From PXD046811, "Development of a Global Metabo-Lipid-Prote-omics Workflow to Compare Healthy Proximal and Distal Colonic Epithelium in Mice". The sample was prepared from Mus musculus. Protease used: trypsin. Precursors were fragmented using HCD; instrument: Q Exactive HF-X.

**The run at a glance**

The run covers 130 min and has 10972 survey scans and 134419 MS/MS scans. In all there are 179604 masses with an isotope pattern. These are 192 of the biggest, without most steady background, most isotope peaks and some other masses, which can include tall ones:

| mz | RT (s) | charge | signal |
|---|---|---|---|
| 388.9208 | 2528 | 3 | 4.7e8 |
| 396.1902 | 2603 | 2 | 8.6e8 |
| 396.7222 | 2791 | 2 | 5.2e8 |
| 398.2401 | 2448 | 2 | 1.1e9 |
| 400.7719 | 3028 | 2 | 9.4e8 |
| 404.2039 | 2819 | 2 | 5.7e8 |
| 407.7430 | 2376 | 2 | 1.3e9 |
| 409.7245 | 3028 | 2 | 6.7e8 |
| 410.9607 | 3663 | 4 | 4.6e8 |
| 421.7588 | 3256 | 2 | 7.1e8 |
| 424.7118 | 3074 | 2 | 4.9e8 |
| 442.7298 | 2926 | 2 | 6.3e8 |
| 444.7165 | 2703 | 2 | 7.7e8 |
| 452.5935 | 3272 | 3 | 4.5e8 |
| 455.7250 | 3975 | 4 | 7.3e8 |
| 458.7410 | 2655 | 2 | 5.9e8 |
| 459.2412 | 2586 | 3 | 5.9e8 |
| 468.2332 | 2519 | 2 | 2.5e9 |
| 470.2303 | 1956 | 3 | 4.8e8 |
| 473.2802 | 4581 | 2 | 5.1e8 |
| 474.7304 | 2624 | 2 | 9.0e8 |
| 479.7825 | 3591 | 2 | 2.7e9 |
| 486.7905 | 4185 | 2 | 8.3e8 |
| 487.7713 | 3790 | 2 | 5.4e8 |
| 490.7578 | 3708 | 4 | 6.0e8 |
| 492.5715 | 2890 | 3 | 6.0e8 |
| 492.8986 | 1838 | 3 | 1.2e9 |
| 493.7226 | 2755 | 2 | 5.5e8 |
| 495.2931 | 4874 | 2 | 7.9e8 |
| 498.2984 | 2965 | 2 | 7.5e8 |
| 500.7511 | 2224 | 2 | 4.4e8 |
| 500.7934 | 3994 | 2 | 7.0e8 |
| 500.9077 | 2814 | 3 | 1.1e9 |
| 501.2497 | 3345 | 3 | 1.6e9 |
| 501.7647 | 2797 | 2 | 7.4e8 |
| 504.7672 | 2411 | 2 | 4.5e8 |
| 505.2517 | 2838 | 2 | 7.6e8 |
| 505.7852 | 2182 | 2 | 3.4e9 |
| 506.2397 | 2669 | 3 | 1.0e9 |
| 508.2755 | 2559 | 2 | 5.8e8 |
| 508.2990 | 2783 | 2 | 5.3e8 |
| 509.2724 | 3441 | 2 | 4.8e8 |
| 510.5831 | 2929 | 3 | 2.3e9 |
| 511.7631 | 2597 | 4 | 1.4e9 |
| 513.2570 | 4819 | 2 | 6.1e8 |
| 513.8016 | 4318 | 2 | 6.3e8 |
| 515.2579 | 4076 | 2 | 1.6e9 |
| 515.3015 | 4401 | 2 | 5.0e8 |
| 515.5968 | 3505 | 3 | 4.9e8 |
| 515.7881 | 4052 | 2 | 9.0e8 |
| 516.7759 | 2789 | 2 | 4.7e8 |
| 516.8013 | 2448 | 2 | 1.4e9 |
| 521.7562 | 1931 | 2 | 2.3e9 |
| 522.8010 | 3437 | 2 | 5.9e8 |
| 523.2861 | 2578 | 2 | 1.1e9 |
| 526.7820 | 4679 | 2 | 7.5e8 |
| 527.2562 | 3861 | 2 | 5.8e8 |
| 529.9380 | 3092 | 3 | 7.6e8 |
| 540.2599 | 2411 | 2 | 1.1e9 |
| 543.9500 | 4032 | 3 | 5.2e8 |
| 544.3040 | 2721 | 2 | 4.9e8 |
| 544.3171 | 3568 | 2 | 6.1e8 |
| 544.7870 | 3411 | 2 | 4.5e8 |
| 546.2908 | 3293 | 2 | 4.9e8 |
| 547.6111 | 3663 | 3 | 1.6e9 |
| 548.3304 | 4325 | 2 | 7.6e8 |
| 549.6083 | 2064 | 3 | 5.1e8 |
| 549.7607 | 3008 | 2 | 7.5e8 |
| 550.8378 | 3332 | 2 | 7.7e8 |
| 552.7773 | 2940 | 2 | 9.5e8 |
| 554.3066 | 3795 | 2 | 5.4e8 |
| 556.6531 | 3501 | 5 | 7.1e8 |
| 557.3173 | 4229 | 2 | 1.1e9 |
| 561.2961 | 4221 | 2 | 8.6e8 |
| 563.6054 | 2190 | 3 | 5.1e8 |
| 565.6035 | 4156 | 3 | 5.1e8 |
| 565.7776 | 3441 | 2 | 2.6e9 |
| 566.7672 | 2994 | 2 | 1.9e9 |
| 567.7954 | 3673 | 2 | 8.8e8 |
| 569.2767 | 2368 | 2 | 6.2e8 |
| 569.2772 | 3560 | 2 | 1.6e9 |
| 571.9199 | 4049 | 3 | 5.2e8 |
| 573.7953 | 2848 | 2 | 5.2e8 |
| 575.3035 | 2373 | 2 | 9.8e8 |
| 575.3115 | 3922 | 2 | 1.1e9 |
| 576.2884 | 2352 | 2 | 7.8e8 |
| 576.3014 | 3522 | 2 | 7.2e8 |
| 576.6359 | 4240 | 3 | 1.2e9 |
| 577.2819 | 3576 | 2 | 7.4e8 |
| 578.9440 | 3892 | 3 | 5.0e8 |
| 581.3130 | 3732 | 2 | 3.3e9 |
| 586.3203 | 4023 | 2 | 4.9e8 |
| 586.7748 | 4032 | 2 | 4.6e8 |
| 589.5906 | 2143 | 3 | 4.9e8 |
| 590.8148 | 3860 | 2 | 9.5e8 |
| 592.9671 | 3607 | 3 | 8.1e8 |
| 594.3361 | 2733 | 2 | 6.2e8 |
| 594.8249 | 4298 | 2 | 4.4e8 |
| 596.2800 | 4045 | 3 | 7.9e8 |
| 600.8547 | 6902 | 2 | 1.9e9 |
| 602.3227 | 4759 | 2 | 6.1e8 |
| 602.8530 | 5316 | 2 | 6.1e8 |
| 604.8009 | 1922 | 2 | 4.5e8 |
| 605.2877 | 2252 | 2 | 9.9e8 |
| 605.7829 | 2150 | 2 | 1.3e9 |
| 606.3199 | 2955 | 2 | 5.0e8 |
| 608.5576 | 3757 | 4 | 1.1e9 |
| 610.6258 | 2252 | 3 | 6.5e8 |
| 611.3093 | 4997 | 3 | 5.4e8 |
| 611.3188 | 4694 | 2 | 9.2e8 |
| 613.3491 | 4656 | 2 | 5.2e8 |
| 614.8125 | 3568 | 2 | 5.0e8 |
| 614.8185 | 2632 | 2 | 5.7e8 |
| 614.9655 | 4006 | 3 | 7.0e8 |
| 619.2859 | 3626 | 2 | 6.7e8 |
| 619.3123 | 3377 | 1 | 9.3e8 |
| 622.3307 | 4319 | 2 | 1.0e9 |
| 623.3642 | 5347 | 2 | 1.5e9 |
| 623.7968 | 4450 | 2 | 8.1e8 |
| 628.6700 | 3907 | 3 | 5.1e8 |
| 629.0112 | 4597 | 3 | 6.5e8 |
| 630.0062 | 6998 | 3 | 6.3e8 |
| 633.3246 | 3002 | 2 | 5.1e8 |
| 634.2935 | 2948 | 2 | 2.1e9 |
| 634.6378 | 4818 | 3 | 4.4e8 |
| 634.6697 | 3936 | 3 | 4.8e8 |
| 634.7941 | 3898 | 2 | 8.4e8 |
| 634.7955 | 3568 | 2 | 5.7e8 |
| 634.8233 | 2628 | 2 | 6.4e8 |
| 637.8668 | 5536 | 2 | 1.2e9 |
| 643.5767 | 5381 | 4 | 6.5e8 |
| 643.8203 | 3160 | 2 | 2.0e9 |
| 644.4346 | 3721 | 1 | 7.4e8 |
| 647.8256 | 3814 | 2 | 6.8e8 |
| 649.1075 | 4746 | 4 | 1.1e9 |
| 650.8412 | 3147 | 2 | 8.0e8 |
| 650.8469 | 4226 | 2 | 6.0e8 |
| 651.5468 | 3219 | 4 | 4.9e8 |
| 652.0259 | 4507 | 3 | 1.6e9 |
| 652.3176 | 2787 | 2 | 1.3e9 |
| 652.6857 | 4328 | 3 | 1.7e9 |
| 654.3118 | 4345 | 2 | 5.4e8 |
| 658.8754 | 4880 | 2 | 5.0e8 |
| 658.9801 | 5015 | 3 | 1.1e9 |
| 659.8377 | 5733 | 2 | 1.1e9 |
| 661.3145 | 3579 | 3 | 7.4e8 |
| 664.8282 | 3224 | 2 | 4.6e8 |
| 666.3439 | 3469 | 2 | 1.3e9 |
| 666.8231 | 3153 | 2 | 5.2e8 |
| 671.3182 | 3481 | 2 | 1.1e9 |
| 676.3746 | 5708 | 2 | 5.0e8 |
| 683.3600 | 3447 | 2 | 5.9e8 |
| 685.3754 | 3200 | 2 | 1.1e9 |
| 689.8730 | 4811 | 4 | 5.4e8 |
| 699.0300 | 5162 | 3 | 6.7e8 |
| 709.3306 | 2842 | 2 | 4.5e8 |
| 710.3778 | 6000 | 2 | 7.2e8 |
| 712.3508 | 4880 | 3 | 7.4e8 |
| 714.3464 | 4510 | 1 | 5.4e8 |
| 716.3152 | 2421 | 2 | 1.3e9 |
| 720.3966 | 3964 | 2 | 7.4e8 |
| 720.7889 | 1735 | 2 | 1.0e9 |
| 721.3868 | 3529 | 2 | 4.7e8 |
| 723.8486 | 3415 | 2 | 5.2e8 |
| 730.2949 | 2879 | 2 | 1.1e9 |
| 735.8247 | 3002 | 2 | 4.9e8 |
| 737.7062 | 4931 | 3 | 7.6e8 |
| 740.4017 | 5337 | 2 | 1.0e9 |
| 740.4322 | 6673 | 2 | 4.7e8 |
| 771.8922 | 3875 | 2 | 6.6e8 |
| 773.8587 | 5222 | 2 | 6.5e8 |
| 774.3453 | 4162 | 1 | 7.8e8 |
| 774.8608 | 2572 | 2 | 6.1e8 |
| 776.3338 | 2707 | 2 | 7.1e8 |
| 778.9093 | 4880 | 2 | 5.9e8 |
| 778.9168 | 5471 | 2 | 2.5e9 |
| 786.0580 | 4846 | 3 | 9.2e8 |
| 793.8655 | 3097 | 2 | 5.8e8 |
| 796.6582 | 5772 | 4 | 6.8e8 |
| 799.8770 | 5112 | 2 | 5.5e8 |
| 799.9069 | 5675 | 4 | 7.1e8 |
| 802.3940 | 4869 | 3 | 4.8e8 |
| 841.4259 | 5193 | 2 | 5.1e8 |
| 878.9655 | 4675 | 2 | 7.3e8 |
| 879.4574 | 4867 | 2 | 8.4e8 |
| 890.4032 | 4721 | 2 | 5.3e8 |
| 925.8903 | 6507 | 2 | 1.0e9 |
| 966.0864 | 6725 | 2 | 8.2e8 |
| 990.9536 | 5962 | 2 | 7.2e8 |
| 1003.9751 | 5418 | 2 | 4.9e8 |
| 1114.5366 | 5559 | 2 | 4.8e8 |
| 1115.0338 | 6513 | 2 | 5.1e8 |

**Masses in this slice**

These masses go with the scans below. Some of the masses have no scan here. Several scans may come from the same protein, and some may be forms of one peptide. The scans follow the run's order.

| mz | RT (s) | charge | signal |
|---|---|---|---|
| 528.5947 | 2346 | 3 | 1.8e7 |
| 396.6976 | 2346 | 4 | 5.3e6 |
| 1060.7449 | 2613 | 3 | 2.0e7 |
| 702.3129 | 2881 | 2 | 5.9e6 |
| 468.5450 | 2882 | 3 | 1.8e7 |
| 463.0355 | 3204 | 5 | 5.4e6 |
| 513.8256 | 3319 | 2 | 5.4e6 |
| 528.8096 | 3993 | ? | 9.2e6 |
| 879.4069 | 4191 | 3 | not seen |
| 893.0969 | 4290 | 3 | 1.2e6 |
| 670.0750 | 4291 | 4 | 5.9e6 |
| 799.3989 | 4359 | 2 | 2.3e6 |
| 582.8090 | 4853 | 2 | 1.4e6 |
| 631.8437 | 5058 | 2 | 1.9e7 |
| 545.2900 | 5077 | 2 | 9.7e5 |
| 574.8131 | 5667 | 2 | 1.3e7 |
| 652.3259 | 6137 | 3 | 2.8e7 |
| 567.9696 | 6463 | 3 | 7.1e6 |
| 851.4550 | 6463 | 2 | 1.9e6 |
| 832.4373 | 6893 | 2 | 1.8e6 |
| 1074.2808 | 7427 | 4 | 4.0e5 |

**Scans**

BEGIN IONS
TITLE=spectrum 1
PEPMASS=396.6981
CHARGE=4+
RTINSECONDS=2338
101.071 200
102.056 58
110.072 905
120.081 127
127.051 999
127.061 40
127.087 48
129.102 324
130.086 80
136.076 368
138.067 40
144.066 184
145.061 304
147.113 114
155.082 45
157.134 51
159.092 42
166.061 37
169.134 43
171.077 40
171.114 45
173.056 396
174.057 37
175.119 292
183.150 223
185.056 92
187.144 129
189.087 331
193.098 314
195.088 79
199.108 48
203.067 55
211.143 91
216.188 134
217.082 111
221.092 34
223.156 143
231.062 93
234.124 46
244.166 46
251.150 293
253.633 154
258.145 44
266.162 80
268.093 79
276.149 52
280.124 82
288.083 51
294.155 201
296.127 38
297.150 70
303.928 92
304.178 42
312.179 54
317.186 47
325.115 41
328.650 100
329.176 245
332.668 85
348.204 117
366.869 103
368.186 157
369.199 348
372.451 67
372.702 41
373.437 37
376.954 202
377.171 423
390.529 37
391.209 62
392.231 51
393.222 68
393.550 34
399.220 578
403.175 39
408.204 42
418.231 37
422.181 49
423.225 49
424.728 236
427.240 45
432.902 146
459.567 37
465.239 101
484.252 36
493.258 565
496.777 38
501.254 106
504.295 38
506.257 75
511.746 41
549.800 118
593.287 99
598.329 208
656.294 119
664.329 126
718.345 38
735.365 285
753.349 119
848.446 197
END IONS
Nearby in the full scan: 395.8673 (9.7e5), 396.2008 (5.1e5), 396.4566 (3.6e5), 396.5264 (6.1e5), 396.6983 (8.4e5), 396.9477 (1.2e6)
Top candidate: GDDTPLHLAASHGHR
Confidence in the match: confident, 99%
Protein: Scaffold protein ILK (Ilk, O55222)
Assigned peaks: immonium H = 110.07; a2 = 145.06; internal TP-CO = 171.11; b2 = 173.06; y1 = 175.12; internal PL-CO = 183.15; internal DT-CO = 189.09; internal HG = 195.09; internal TP = 199.11; internal DD-CO = 203.07; internal PL = 211.14; internal DT = 217.08; internal LH-CO = 223.16; internal DD = 231.06; internal LH = 251.15; y4(2+) = 253.63; b3 = 288.08; y5(2+) = 297.15; y2 = 312.18; y9(3+) = 329.18; y6(2+) = 332.67; internal PLH = 348.20; y10(3+) = 366.87; y7(2+) = 368.19; y3 = 369.20; internal HLAA = 393.22; y11(3+) = 399.22; y8(2+) = 424.73; y12(3+) = 432.90; y9-H2O(2+) = 484.25; y9(2+) = 493.26; y4 = 506.26; y10(2+) = 549.80; y5 = 593.29; y11(2+) = 598.33; y6 = 664.33; y7-NH3 = 718.35; y7 = 735.37; y8 = 848.45

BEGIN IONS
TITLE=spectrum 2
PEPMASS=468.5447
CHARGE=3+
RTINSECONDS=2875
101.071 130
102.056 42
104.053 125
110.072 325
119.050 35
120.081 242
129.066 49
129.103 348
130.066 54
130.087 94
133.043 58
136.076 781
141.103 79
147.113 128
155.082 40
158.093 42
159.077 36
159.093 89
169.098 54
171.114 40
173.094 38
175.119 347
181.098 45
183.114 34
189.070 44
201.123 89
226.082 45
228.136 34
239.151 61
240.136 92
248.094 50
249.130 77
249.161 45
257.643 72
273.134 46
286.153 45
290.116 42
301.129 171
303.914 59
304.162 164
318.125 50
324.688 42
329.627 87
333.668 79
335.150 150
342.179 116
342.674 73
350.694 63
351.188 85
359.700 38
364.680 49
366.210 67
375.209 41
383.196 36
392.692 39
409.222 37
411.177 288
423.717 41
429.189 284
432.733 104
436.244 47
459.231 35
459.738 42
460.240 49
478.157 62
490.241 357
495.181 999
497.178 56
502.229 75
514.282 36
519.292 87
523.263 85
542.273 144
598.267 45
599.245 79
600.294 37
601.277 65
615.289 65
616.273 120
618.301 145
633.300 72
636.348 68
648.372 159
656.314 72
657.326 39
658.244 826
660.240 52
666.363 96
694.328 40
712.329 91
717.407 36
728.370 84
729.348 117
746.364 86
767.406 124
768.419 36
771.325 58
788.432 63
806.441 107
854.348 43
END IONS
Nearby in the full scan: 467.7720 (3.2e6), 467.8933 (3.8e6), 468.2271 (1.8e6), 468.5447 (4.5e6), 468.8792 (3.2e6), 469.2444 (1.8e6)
Top candidate: QKFDNLYC(+57.02)C(+57.02)R
Confidence in the match: confident, 99%
Protein: Putative adenosylhomocysteinase 3 (Ahcyl2, Q68FL4) (or a close relative)
Assigned peaks: a1 = 101.07; immonium F = 120.08; immonium C(cam) = 133.04; immonium Y = 136.08; y1-NH3 = 158.09; y1 = 175.12; internal NL = 228.14; b2-H2O = 239.15; b2-NH3 = 240.14; y3(2+) = 248.09; y2-NH3 = 318.13; y4(2+) = 329.63; y2 = 335.15; y3-NH3 = 478.16; y3 = 495.18; b4-NH3 = 502.23; b5-H2O = 615.29; b5-NH3 = 616.27; b5 = 633.30; y4 = 658.24; b6-H2O = 728.37; y5 = 771.33
Probably co-isolated: HYQINQQWER (3+, m/z 467.89): b2 = 301.13; y2 = 304.16; b3 = 429.19; y3 = 490.24; b4 = 542.27; y4 = 618.30; b5 = 656.31; y5 = 746.36

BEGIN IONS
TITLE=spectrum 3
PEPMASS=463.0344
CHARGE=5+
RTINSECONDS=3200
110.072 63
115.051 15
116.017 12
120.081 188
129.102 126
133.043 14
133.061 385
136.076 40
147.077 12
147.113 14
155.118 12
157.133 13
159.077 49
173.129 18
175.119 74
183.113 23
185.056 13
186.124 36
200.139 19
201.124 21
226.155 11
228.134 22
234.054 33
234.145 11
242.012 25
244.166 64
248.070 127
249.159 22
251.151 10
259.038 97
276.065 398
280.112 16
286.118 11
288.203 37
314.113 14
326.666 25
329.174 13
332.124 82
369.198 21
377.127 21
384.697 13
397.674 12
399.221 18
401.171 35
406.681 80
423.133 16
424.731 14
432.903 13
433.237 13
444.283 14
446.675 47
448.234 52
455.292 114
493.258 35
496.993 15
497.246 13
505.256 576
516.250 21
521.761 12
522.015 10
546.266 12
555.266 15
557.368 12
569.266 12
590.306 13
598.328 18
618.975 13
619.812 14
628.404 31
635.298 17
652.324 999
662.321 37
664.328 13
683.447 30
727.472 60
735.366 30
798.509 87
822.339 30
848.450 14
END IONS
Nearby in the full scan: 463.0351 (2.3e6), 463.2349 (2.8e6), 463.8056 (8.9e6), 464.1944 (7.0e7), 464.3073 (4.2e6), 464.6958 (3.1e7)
Against scan 1, the neutral mass is about 727.37 Da heavier. Shared peaks include that scan's y7, y8, y8(2+), y9(2+), y9(3+), y11(2+), y11(3+) and y12(3+).
Top candidate: INVMNRGDDTPLHLAASHGHR
Confidence in the match: probable, 90%
Protein: Scaffold protein ILK (Ilk, O55222)
Assigned peaks: immonium H = 110.07; y1 = 175.12; a2 = 200.14; b2 = 228.13; y9(3+) = 329.17; y3 = 369.20; b7-NH3(2+) = 384.70; y11(3+) = 399.22; y8(2+) = 424.73; y12(3+) = 432.90; y12(3+) iso1 = 433.24; y9(2+) = 493.26; b5-NH3 = 555.27; y11(2+) = 598.33; y18(3+) = 662.32; y6 = 664.33; y7 = 735.37; y8 = 848.45
Probably co-isolated: KAVAISLPK (2+, m/z 463.81): y1 = 147.11; y2 = 244.17; y4 = 444.28; y5 = 557.37; y6 = 628.40; b7 = 683.45; y7 = 727.47; y8 = 798.51

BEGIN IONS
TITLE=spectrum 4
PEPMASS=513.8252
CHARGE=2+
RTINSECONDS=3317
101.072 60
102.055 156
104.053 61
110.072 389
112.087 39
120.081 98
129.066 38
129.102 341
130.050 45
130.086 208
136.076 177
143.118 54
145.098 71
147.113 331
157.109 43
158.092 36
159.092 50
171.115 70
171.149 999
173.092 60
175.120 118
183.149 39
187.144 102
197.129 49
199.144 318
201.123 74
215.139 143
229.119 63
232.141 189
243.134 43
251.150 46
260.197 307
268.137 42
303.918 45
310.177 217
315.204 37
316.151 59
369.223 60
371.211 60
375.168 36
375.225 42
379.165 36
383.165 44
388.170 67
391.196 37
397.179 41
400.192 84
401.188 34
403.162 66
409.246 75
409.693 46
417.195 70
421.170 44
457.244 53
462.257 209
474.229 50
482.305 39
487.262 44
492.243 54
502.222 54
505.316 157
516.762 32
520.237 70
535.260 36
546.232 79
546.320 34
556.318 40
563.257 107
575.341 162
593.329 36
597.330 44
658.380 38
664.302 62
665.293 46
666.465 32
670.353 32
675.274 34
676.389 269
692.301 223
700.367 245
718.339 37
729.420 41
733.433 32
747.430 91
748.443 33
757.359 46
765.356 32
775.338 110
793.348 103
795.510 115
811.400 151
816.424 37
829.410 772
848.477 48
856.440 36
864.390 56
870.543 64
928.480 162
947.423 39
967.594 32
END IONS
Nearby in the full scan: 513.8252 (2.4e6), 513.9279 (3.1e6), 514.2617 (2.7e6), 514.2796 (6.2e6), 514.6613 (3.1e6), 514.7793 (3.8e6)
Top candidate: RIVLLAEGR
Confidence in the match: probable, 90%
Protein: Putative adenosylhomocysteinase 3 (Ahcyl2, Q68FL4)
Assigned peaks: immonium E = 102.06; immonium R-NH3 = 112.09; y1-H2O = 157.11; y1-NH3 = 158.09; y1 = 175.12; y2 = 232.14; p-NH3(2+) = 505.32; b6 = 666.47; b7 = 795.51; y8 = 870.54
Probably co-isolated: QRDYETATLSDIK (3+, m/z 513.93): y1 = 147.11; y2 = 260.20; y3 = 375.23; b3 = 400.19; y4 = 462.26; b4 = 563.26; y5 = 575.34; y6 = 676.39; b5 = 692.30; y7 = 747.43; b6 = 793.35; y8 = 848.48; b7 = 864.39

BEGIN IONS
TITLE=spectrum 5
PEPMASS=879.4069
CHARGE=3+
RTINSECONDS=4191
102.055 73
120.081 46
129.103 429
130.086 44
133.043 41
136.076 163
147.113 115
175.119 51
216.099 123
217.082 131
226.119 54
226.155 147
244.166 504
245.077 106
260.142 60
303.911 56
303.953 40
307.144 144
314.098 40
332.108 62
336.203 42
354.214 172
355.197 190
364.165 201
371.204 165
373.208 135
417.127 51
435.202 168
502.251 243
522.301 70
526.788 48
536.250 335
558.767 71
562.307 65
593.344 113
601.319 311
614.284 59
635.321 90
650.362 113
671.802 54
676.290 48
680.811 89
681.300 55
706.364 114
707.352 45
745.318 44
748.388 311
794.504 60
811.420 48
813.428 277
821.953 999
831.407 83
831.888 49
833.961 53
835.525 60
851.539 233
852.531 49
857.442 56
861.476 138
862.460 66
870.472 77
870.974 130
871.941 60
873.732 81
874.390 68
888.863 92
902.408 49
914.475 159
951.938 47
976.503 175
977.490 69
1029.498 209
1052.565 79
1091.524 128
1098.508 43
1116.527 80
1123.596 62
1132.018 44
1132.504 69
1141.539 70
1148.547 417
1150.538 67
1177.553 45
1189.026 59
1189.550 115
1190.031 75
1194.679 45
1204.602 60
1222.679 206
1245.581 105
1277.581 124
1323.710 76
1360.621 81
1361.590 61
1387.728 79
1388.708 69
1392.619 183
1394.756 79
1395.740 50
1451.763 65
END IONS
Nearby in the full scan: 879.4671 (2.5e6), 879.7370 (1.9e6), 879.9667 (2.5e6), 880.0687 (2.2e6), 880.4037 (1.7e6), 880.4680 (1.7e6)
Top candidate: MKNSC(+57.02)IVC(+57.02)NMGHSNTEIDVASLR
Confidence in the match: probable, 90%
Protein: Putative adenosylhomocysteinase 3 (Ahcyl2, Q68FL4)
Assigned peaks: immonium E = 102.06; immonium C(cam) = 133.04; y1 = 175.12; b2 = 260.14; p-NH3(3+) = 873.73; y16(2+) = 902.41; y17(2+) = 951.94; y20(2+) = 1132.02; y21(2+) = 1189.03; y11 = 1204.60
Probably co-isolated: DVRPITEQIAVTAGC(+57.02)K (2+, m/z 879.46): y1 = 147.11; y2 = 307.14; y3 = 364.17; b3 = 371.20; y4 = 435.20; y5 = 536.25; b9 = 1052.57; b11 = 1222.68; y13 = 1387.73; b13 = 1394.76

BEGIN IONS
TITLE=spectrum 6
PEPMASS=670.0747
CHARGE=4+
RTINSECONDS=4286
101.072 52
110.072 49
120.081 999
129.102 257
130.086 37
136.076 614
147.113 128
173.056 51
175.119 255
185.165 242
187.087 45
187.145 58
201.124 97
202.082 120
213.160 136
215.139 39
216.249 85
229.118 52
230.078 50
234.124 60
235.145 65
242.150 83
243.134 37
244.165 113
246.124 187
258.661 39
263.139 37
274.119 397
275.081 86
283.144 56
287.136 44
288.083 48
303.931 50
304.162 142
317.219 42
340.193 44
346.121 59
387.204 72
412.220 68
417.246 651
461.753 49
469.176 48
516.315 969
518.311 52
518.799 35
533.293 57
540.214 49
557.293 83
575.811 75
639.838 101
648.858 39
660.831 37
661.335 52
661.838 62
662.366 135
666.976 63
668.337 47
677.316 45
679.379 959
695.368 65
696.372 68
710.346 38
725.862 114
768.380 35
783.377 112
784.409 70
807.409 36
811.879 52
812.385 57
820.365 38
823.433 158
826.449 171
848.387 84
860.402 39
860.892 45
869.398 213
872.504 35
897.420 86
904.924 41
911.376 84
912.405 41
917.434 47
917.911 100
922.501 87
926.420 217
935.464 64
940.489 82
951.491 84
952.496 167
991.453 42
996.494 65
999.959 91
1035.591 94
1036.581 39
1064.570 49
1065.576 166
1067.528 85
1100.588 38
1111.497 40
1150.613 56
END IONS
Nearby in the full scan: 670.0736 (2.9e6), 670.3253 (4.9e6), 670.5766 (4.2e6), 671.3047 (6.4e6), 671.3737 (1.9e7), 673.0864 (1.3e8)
Top candidate: IVKTDEHVIDQGDDGDNFYVIER
Confidence in the match: confident, 99%
Protein: cAMP-dependent protein kinase type II-alpha regulatory subunit (Prkar2a, P12367)
Assigned peaks: immonium Q = 101.07; immonium H = 110.07; immonium F = 120.08; immonium Y = 136.08; internal GD = 173.06; y1 = 175.12; a2 = 185.17; internal ID-CO = 201.12; internal DN-CO = 202.08; b2 = 213.16; internal IE-CO = 215.14; internal ID = 229.12; internal DN = 230.08; internal YV-CO = 235.15; internal IE = 243.13; y4(2+) = 258.66; internal YV = 263.14; y2-NH3 = 287.14; internal GDD = 288.08; y2 = 304.16; y5(2+) = 340.19; b7(2+) = 412.22; y3 = 417.25; b8(2+) = 461.75; y4 = 516.32; internal DNFY = 540.21; b10(2+) = 575.81; b11(2+) = 639.84; b18(3+) = 666.98; y5 = 679.38; b13(2+) = 725.86; b14(2+) = 783.38; b7 = 823.43; y6 = 826.45; b16-H2O(2+) = 860.40; b16-NH3(2+) = 860.89; b16(2+) = 869.40; b17-NH3(2+) = 917.91; b8 = 922.50; b17(2+) = 926.42; y7 = 940.49; b18-NH3(2+) = 991.45; b18(2+) = 999.96; b9 = 1035.59; b10 = 1150.61

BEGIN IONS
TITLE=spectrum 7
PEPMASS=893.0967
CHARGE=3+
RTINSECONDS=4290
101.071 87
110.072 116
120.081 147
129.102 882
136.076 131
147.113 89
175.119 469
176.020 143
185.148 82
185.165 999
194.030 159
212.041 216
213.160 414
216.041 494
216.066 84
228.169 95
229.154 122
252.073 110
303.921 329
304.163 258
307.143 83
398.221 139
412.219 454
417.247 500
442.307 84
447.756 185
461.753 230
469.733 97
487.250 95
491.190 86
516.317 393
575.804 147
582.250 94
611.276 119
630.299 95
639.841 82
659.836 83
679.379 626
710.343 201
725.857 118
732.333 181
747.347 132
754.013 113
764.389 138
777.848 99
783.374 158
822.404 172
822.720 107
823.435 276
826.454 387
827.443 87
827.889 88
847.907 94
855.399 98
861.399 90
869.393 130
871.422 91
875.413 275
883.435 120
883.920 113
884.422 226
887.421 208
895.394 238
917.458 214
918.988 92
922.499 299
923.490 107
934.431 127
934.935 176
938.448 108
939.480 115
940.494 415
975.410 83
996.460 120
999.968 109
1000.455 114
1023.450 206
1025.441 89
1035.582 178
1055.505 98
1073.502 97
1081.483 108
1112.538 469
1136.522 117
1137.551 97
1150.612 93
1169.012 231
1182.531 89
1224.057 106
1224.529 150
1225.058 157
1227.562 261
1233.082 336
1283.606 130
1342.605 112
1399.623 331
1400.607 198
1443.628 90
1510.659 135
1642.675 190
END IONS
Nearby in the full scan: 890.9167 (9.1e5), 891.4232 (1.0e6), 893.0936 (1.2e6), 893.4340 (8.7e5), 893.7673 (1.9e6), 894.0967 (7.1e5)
Same neutral mass as scan 6, at another charge and at about the same time. Shared peaks include scan 6's b18(2+), y1, y2, y3, y4, y5, y6 and y7.
Top candidate: IVKTDEHVIDQGDDGDNFYVIER
Confidence in the match: confident, 99%
Protein: cAMP-dependent protein kinase type II-alpha regulatory subunit (Prkar2a, P12367)
Assigned peaks: immonium Q = 101.07; immonium H = 110.07; immonium F = 120.08; immonium Y = 136.08; y1 = 175.12; a2 = 185.17; b2 = 213.16; internal VK = 228.17; y2 = 304.16; b7(2+) = 412.22; y3 = 417.25; b4 = 442.31; b8(2+) = 461.75; y4 = 516.32; b10(2+) = 575.80; b11(2+) = 639.84; b12-NH3(2+) = 659.84; y5 = 679.38; b13(2+) = 725.86; b14(2+) = 783.37; b7 = 823.44; y6 = 826.45; y22(3+) = 855.40; b16(2+) = 869.39; p-NH3(3+) = 887.42; b8 = 922.50; y7 = 940.49; y17(2+) = 996.46; b18(2+) = 999.97; b9 = 1035.58; y8 = 1055.51; b19(2+) = 1081.48; y9 = 1112.54; b10 = 1150.61; y20(2+) = 1169.01; y21-H2O(2+) = 1224.06; y21-NH3(2+) = 1224.53; y10 = 1227.56; y21(2+) = 1233.08; y11 = 1342.61; y12 = 1399.62; y13-NH3 = 1510.66; y14 = 1642.68

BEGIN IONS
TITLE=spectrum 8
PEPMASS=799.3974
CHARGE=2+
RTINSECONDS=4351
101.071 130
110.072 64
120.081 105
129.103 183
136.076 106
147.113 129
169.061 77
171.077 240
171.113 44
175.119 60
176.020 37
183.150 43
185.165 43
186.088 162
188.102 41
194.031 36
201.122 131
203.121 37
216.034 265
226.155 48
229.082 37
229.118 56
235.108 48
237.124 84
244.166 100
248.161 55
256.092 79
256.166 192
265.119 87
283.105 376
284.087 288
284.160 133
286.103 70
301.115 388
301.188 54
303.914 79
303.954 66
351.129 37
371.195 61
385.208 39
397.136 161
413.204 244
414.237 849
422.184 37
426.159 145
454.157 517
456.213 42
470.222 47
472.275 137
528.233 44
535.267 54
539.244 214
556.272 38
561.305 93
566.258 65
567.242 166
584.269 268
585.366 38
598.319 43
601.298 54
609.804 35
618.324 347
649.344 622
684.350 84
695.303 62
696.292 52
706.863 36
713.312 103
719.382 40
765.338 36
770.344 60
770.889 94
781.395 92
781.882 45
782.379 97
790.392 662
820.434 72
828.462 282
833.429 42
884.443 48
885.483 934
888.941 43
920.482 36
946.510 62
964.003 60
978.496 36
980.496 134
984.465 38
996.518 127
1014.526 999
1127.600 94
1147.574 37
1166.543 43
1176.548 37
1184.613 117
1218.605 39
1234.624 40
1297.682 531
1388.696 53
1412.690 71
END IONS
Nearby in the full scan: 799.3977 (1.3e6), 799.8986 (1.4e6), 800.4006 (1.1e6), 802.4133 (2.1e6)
Top candidate: not identified

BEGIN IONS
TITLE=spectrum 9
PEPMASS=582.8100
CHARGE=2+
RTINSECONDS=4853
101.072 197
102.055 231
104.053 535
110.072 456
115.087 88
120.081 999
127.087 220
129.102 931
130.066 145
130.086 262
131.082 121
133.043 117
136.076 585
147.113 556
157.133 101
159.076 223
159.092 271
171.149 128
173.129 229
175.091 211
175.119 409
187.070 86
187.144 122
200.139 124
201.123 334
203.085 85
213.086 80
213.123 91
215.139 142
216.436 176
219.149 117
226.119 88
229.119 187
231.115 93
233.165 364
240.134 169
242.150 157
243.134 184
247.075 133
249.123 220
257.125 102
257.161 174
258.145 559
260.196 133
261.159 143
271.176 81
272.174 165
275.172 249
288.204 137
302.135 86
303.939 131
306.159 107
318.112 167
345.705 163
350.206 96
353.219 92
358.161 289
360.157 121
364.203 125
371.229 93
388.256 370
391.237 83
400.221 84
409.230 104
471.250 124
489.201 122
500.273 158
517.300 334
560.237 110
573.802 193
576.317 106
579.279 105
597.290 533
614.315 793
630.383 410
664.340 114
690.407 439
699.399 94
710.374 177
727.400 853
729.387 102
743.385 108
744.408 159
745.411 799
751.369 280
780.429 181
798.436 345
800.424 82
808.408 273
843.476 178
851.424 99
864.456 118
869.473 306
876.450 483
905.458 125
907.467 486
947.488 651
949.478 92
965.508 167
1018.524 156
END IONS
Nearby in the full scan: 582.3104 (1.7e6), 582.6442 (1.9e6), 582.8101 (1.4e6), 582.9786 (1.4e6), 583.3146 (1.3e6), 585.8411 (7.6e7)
Top candidate: SAVVEM(+15.99)LIMR
Confidence in the match: probable, 85%
Alternatives: something else (unlikely, 15%)
Protein: Scaffold protein ILK (Ilk, O55222)
Assigned peaks: immonium E = 102.06; immonium M = 104.05; a2 = 131.08; b2 = 159.08; y1 = 175.12; b3-H2O = 240.13; b3 = 258.15; y2 = 306.16; p-H2O(2+) = 573.80; y6-CH4SO = 744.41; y6 = 808.41; y7-CH4SO = 843.48; y7 = 907.47
Probably co-isolated: SLTLSFVNER (2+, m/z 583.32): b2 = 201.12; y5 = 664.34; y6 = 751.37; y7 = 864.46; y8 = 965.51

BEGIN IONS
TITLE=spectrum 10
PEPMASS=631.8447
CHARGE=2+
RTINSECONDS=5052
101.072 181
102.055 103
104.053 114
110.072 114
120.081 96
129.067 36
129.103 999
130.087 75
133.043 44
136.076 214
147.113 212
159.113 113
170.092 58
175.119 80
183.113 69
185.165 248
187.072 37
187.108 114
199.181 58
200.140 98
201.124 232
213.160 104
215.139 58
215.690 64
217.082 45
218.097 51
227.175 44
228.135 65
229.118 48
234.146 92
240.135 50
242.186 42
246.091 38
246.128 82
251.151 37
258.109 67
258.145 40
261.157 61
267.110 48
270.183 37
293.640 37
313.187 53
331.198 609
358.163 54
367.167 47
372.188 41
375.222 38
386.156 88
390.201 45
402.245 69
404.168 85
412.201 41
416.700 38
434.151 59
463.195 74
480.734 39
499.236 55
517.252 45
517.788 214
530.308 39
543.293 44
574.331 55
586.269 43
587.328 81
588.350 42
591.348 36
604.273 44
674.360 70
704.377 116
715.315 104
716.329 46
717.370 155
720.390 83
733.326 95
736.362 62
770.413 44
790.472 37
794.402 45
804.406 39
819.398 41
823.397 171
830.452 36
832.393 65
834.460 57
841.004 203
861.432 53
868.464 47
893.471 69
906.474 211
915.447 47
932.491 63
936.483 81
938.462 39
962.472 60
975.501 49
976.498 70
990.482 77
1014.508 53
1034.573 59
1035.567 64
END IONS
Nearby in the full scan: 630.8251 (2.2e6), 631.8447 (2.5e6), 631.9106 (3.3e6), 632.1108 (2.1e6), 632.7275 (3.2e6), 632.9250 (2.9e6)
Top candidate: DIKWEFIPSK
Confidence in the match: confident, 99%
Protein: V-type proton ATPase catalytic subunit A (Atp6v1a, P50516)
Assigned peaks: immonium E = 102.06; immonium F = 120.08; y1-H2O = 129.10; y1-NH3 = 130.09; y1 = 147.11; a2 = 201.12; b2 = 229.12; y2 = 234.15; y3-H2O = 313.19; y3 = 331.20; internal WEF = 463.20; y8(2+) = 517.79; b4 = 543.29; y9(2+) = 574.33; y5 = 591.35; y6 = 720.39; b6 = 819.40; y7 = 906.47; b7 = 932.49; y8 = 1034.57
Probably co-isolated: EHHLSEVQNMASEEKLEQVLSSMKENK (5+, m/z 631.71): y2 = 261.16; b2 = 267.11; y3 = 390.20; b3 = 404.17; b4 = 517.25; b6 = 733.33; y6 = 736.36; y7 = 823.40; b7 = 832.39; y8 = 936.48

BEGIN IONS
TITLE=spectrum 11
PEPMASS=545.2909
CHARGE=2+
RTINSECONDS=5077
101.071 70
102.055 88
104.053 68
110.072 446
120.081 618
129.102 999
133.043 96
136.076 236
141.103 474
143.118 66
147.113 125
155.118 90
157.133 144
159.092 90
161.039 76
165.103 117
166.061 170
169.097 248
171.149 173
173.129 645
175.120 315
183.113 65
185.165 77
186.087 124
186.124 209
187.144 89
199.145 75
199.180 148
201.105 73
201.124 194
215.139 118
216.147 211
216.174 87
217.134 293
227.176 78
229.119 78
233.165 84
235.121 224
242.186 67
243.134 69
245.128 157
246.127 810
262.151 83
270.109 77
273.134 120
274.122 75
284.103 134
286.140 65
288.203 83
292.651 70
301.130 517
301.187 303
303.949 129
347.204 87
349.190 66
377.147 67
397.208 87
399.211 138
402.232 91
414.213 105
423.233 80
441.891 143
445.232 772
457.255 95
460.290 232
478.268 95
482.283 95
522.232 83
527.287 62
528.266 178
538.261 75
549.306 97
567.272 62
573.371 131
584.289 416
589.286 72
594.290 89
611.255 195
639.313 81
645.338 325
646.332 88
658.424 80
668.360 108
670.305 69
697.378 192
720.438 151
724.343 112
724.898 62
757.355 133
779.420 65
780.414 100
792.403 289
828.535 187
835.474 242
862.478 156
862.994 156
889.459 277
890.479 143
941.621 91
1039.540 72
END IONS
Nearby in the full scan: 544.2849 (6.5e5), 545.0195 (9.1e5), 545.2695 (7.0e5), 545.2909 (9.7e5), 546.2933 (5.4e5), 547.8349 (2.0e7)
Top candidate: SLPFGWTPGK
Confidence in the match: confident, 99%
Protein: Eosinophil peroxidase (Epx, P49290)
Assigned peaks: immonium F = 120.08; y1-H2O = 129.10; y1 = 147.11; immonium W = 159.09; a2 = 173.13; b2-H2O = 183.11; y2-H2O = 186.12; b2 = 201.12; y3 = 301.19; y4 = 402.23; y8(2+) = 445.23; y6 = 645.34; y7 = 792.40; y8 = 889.46

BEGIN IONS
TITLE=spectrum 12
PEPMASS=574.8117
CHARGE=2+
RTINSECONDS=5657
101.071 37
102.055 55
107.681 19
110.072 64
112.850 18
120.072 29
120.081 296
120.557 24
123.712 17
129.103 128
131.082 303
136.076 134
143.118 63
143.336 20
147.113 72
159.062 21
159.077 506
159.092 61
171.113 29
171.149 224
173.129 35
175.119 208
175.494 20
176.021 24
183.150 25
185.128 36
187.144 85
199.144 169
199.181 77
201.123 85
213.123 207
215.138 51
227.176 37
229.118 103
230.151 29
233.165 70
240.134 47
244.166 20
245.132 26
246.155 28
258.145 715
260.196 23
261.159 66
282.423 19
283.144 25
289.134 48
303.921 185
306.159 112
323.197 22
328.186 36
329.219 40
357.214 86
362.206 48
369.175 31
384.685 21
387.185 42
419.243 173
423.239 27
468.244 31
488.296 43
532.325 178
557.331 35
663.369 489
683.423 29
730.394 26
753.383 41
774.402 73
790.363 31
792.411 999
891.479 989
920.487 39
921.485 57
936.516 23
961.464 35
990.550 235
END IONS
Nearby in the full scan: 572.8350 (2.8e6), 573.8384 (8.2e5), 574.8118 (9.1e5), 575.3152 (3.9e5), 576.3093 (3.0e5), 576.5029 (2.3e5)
Against scan 9, the neutral mass is about 16.00 Da lighter. The peaks in common include that scan's b2, b3, y1 and y2. Shifted by that mass: scan 9's y6 to 792.41, y7 to 891.48.
Top candidate: SAVVEMLIMR
Confidence in the match: confident, 99%
Protein: Scaffold protein ILK (Ilk, O55222)
Assigned peaks: immonium E = 102.06; a2 = 131.08; internal AV-CO = 143.12; b2 = 159.08; internal AV = 171.11; internal VV-CO = 171.15; y1 = 175.12; internal VV = 199.14; internal LI-CO = 199.18; internal VE-CO = 201.12; internal LI = 227.18; internal VE = 229.12; a3 = 230.15; b3-H2O = 240.13; internal ML = 245.13; b3 = 258.15; y2-NH3 = 289.13; y2 = 306.16; internal VVE = 328.19; a4 = 329.22; b4 = 357.21; y3 = 419.24; b5-H2O = 468.24; y4 = 532.33; y5 = 663.37; y6-H2O = 774.40; y6 = 792.41; y7 = 891.48; y8 = 990.55

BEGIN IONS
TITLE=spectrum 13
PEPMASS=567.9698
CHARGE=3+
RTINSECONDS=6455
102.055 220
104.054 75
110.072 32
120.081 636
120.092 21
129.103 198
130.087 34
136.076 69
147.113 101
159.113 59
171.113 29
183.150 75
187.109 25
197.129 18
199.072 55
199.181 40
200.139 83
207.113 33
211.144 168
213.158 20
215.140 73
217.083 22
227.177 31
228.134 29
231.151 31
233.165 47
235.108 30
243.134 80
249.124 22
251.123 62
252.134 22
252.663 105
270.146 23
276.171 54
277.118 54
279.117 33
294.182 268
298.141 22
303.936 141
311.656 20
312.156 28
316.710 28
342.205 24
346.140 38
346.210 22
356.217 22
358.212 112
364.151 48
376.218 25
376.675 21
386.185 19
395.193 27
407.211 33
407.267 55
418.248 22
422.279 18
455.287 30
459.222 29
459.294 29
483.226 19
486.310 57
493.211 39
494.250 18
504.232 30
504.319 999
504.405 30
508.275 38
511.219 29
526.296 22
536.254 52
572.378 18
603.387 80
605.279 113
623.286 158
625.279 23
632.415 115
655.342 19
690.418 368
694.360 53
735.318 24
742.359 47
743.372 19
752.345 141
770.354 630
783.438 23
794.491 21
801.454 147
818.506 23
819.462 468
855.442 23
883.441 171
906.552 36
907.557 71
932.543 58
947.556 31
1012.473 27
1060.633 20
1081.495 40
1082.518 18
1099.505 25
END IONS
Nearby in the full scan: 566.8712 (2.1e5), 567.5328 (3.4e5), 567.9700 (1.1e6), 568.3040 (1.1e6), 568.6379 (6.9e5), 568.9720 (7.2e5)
Top candidate: KMFESFIESVPLFK
Confidence in the match: confident, 99%
Protein: cAMP-dependent protein kinase type II-alpha regulatory subunit (Prkar2a, P12367)
Assigned peaks: immonium E = 102.06; immonium M = 104.05; immonium F = 120.08; y1-H2O = 129.10; y1-NH3 = 130.09; y1 = 147.11; internal SV-CO = 159.11; internal PL-CO = 183.15; internal SV = 187.11; internal VP = 197.13; internal ES-H2O = 199.07; internal SF-CO = 207.11; internal PL = 211.14; internal IE-CO = 215.14; internal ES = 217.08; internal SF = 235.11; internal IE = 243.13; internal FE-CO = 249.12; internal MF-CO = 251.12; y4(2+) = 252.66; y2-H2O = 276.17; internal FE = 277.12; internal MF = 279.12; y2 = 294.18; internal FES-H2O = 346.14; internal PLF = 358.21; internal FES = 364.15; b6-H2O(2+) = 376.68; b3 = 407.21; y3 = 407.27; y4-H2O = 486.31; y4 = 504.32; internal FESF = 511.22; b4 = 536.25; y5 = 603.39; b5-H2O = 605.28; b5 = 623.29; y6 = 690.42; a6 = 742.36; b6-H2O = 752.35; b6 = 770.35; y7-H2O = 801.45; y7 = 819.46; a7 = 855.44; b7 = 883.44; y8 = 932.54; b8 = 1012.47; b9-H2O = 1081.50; b9 = 1099.51

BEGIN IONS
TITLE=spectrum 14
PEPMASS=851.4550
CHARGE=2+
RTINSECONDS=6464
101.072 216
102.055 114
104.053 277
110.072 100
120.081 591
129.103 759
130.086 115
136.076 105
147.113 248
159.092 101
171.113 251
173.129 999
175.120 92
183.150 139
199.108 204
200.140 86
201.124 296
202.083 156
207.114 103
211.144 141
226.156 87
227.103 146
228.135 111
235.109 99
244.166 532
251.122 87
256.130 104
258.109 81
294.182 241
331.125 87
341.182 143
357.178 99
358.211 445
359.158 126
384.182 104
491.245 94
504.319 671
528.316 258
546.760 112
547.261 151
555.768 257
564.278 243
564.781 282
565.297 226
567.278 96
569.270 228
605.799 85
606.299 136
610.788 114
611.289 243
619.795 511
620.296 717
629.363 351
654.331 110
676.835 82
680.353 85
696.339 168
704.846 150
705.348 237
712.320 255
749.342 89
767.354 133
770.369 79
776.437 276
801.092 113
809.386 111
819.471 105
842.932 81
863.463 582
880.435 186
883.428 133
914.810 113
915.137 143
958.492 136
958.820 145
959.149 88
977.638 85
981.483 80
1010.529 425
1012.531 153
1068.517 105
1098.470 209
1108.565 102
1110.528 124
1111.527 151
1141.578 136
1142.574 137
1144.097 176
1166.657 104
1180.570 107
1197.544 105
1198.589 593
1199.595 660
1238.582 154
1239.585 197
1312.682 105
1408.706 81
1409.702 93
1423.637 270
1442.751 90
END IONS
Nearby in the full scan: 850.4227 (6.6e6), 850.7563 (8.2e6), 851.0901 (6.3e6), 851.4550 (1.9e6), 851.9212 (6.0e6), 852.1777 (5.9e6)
Same neutral mass as scan 13, in a different charge state and at about the same time. The peaks in common include scan 13's b6, b7, y1, y2, y4 and y7.
Top candidate: KMFESFIESVPLFK
Confidence in the match: confident, 99%
Protein: cAMP-dependent protein kinase type II-alpha regulatory subunit (Prkar2a, P12367)
Assigned peaks: immonium E = 102.06; immonium M = 104.05; immonium F = 120.08; y1-H2O = 129.10; y1-NH3 = 130.09; y1 = 147.11; y2 = 294.18; y4 = 504.32; b12-NH3(2+) = 696.34; b6 = 770.37; y7 = 819.47; p-NH3(2+) = 842.93; b7 = 883.43; y10 = 1166.66; b10-H2O = 1180.57; b10 = 1198.59; b10 iso1 = 1199.60; b12 = 1408.71; b12 iso1 = 1409.70; y12 = 1442.75
Probably co-isolated: TPGTWSHITEQIGMFSFTGLNPK (3+, m/z 850.42): b2 = 199.11; y2 = 244.17; b3 = 256.13; b4 = 357.18; y3 = 358.21; y5 = 528.32; y6 = 629.36; b7 = 767.35; y7 = 776.44; y8 = 863.46; b8 = 880.44; b9 = 981.48; y9 = 1010.53; b10 = 1110.53; y10 = 1141.58; b11 = 1238.58

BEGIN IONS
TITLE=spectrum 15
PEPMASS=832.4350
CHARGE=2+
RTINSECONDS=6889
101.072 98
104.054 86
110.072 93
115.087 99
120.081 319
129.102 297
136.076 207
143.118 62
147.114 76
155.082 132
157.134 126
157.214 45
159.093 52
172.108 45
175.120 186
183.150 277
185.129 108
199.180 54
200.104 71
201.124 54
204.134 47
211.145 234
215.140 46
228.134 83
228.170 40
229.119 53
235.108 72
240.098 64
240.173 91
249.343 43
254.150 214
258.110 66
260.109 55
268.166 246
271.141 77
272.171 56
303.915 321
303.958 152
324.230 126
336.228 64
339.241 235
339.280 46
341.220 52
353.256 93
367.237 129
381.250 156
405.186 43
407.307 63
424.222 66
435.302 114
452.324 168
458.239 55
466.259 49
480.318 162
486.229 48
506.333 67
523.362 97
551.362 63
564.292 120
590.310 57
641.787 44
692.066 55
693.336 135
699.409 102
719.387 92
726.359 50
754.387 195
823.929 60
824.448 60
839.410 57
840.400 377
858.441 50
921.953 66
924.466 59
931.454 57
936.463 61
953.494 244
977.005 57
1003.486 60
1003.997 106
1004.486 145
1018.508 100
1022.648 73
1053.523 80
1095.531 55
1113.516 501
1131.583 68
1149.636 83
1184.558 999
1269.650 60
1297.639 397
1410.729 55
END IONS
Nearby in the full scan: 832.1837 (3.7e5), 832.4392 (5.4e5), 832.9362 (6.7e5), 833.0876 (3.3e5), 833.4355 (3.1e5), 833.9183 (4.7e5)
Top candidate: VGPLLAC(+57.02)LFENQFR
Confidence in the match: confident, 99%
Protein: Eosinophil peroxidase (Epx, P49290)
Assigned peaks: immonium Q = 101.07; immonium F = 120.08; a2 = 129.10; internal GP = 155.08; internal LA-CO = 157.13; y1 = 175.12; internal PL-CO = 183.15; internal LA = 185.13; internal PL = 211.15; b3 = 254.15; internal GPL = 268.17; internal PLL = 324.23; a4 = 339.24; b4 = 367.24; internal GPLL = 381.25; a5 = 452.32; b5 = 480.32; a6 = 523.36; b6 = 551.36; y4 = 564.29; y5 = 693.34; y12(2+) = 754.39; p-NH3(2+) = 823.93; y6 = 840.40; y7-NH3 = 936.46; y7 = 953.49; y8 = 1113.52; y9 = 1184.56; y10 = 1297.64; y11 = 1410.73

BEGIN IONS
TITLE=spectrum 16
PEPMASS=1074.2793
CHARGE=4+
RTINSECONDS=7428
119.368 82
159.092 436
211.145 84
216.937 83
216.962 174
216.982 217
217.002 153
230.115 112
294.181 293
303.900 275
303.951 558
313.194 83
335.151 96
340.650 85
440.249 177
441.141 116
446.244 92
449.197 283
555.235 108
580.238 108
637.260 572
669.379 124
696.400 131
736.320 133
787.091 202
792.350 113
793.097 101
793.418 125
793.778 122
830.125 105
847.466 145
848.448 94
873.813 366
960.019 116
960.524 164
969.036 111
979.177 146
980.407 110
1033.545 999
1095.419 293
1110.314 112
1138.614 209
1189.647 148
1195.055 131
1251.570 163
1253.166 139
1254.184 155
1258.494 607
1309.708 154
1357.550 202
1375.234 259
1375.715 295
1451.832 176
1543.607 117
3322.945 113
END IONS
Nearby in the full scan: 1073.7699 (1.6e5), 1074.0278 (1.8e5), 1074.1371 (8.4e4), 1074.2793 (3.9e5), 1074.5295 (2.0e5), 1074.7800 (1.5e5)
Top candidate: not identified

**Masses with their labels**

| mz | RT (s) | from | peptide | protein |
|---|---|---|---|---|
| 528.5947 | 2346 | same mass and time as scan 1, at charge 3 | GDDTPLHLAASHGHR | Ilk |
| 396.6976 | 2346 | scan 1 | GDDTPLHLAASHGHR | Ilk |
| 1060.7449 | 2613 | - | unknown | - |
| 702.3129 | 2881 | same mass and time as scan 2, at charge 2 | QKFDNLYC(+57.02)C(+57.02)R | Ahcyl2 (or a close relative) |
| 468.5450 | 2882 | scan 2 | QKFDNLYC(+57.02)C(+57.02)R | Ahcyl2 (or a close relative) |
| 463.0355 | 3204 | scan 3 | INVMNRGDDTPLHLAASHGHR | Ilk |
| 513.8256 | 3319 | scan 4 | RIVLLAEGR | Ahcyl2 |
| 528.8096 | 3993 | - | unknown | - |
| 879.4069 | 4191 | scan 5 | MKNSC(+57.02)IVC(+57.02)NMGHSNTEIDVASLR | Ahcyl2 |
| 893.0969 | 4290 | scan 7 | IVKTDEHVIDQGDDGDNFYVIER | Prkar2a |
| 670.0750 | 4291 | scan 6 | IVKTDEHVIDQGDDGDNFYVIER | Prkar2a |
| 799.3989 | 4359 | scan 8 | unknown | - |
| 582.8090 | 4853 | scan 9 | SAVVEM(+15.99)LIMR | Ilk |
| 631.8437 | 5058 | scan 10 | DIKWEFIPSK | Atp6v1a |
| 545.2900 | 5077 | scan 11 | SLPFGWTPGK | Epx |
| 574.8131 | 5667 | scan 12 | SAVVEMLIMR | Ilk |
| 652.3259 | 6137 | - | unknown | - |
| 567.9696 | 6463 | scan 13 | KMFESFIESVPLFK | Prkar2a |
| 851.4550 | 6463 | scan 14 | KMFESFIESVPLFK | Prkar2a |
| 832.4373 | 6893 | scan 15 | VGPLLAC(+57.02)LFENQFR | Epx |
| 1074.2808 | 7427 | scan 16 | unknown | - |

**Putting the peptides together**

- Scans 1, 3, 9 and 12: 3 peptides of Scaffold protein ILK (Ilk, O55222). These scans cover residues 47-56 and 60-80 of its 452 residues.
- Scans 2, 4 and 5: 3 peptides of Putative adenosylhomocysteinase 3 (Ahcyl2, Q68FL4). These scans cover residues 368-377, 471-493 and 516-524 of its 613 residues. 1 of the peptides could also come from a close relative.
- Scans 6, 7, 13 and 14: 2 peptides of cAMP-dependent protein kinase type II-alpha regulatory subunit (Prkar2a, P12367). These scans cover residues 156-178 and 247-260 of its 401 residues.
- Scans 11 and 15: 2 peptides of Eosinophil peroxidase (Epx, P49290). These scans cover residues 181-190 and 630-643 of its 716 residues.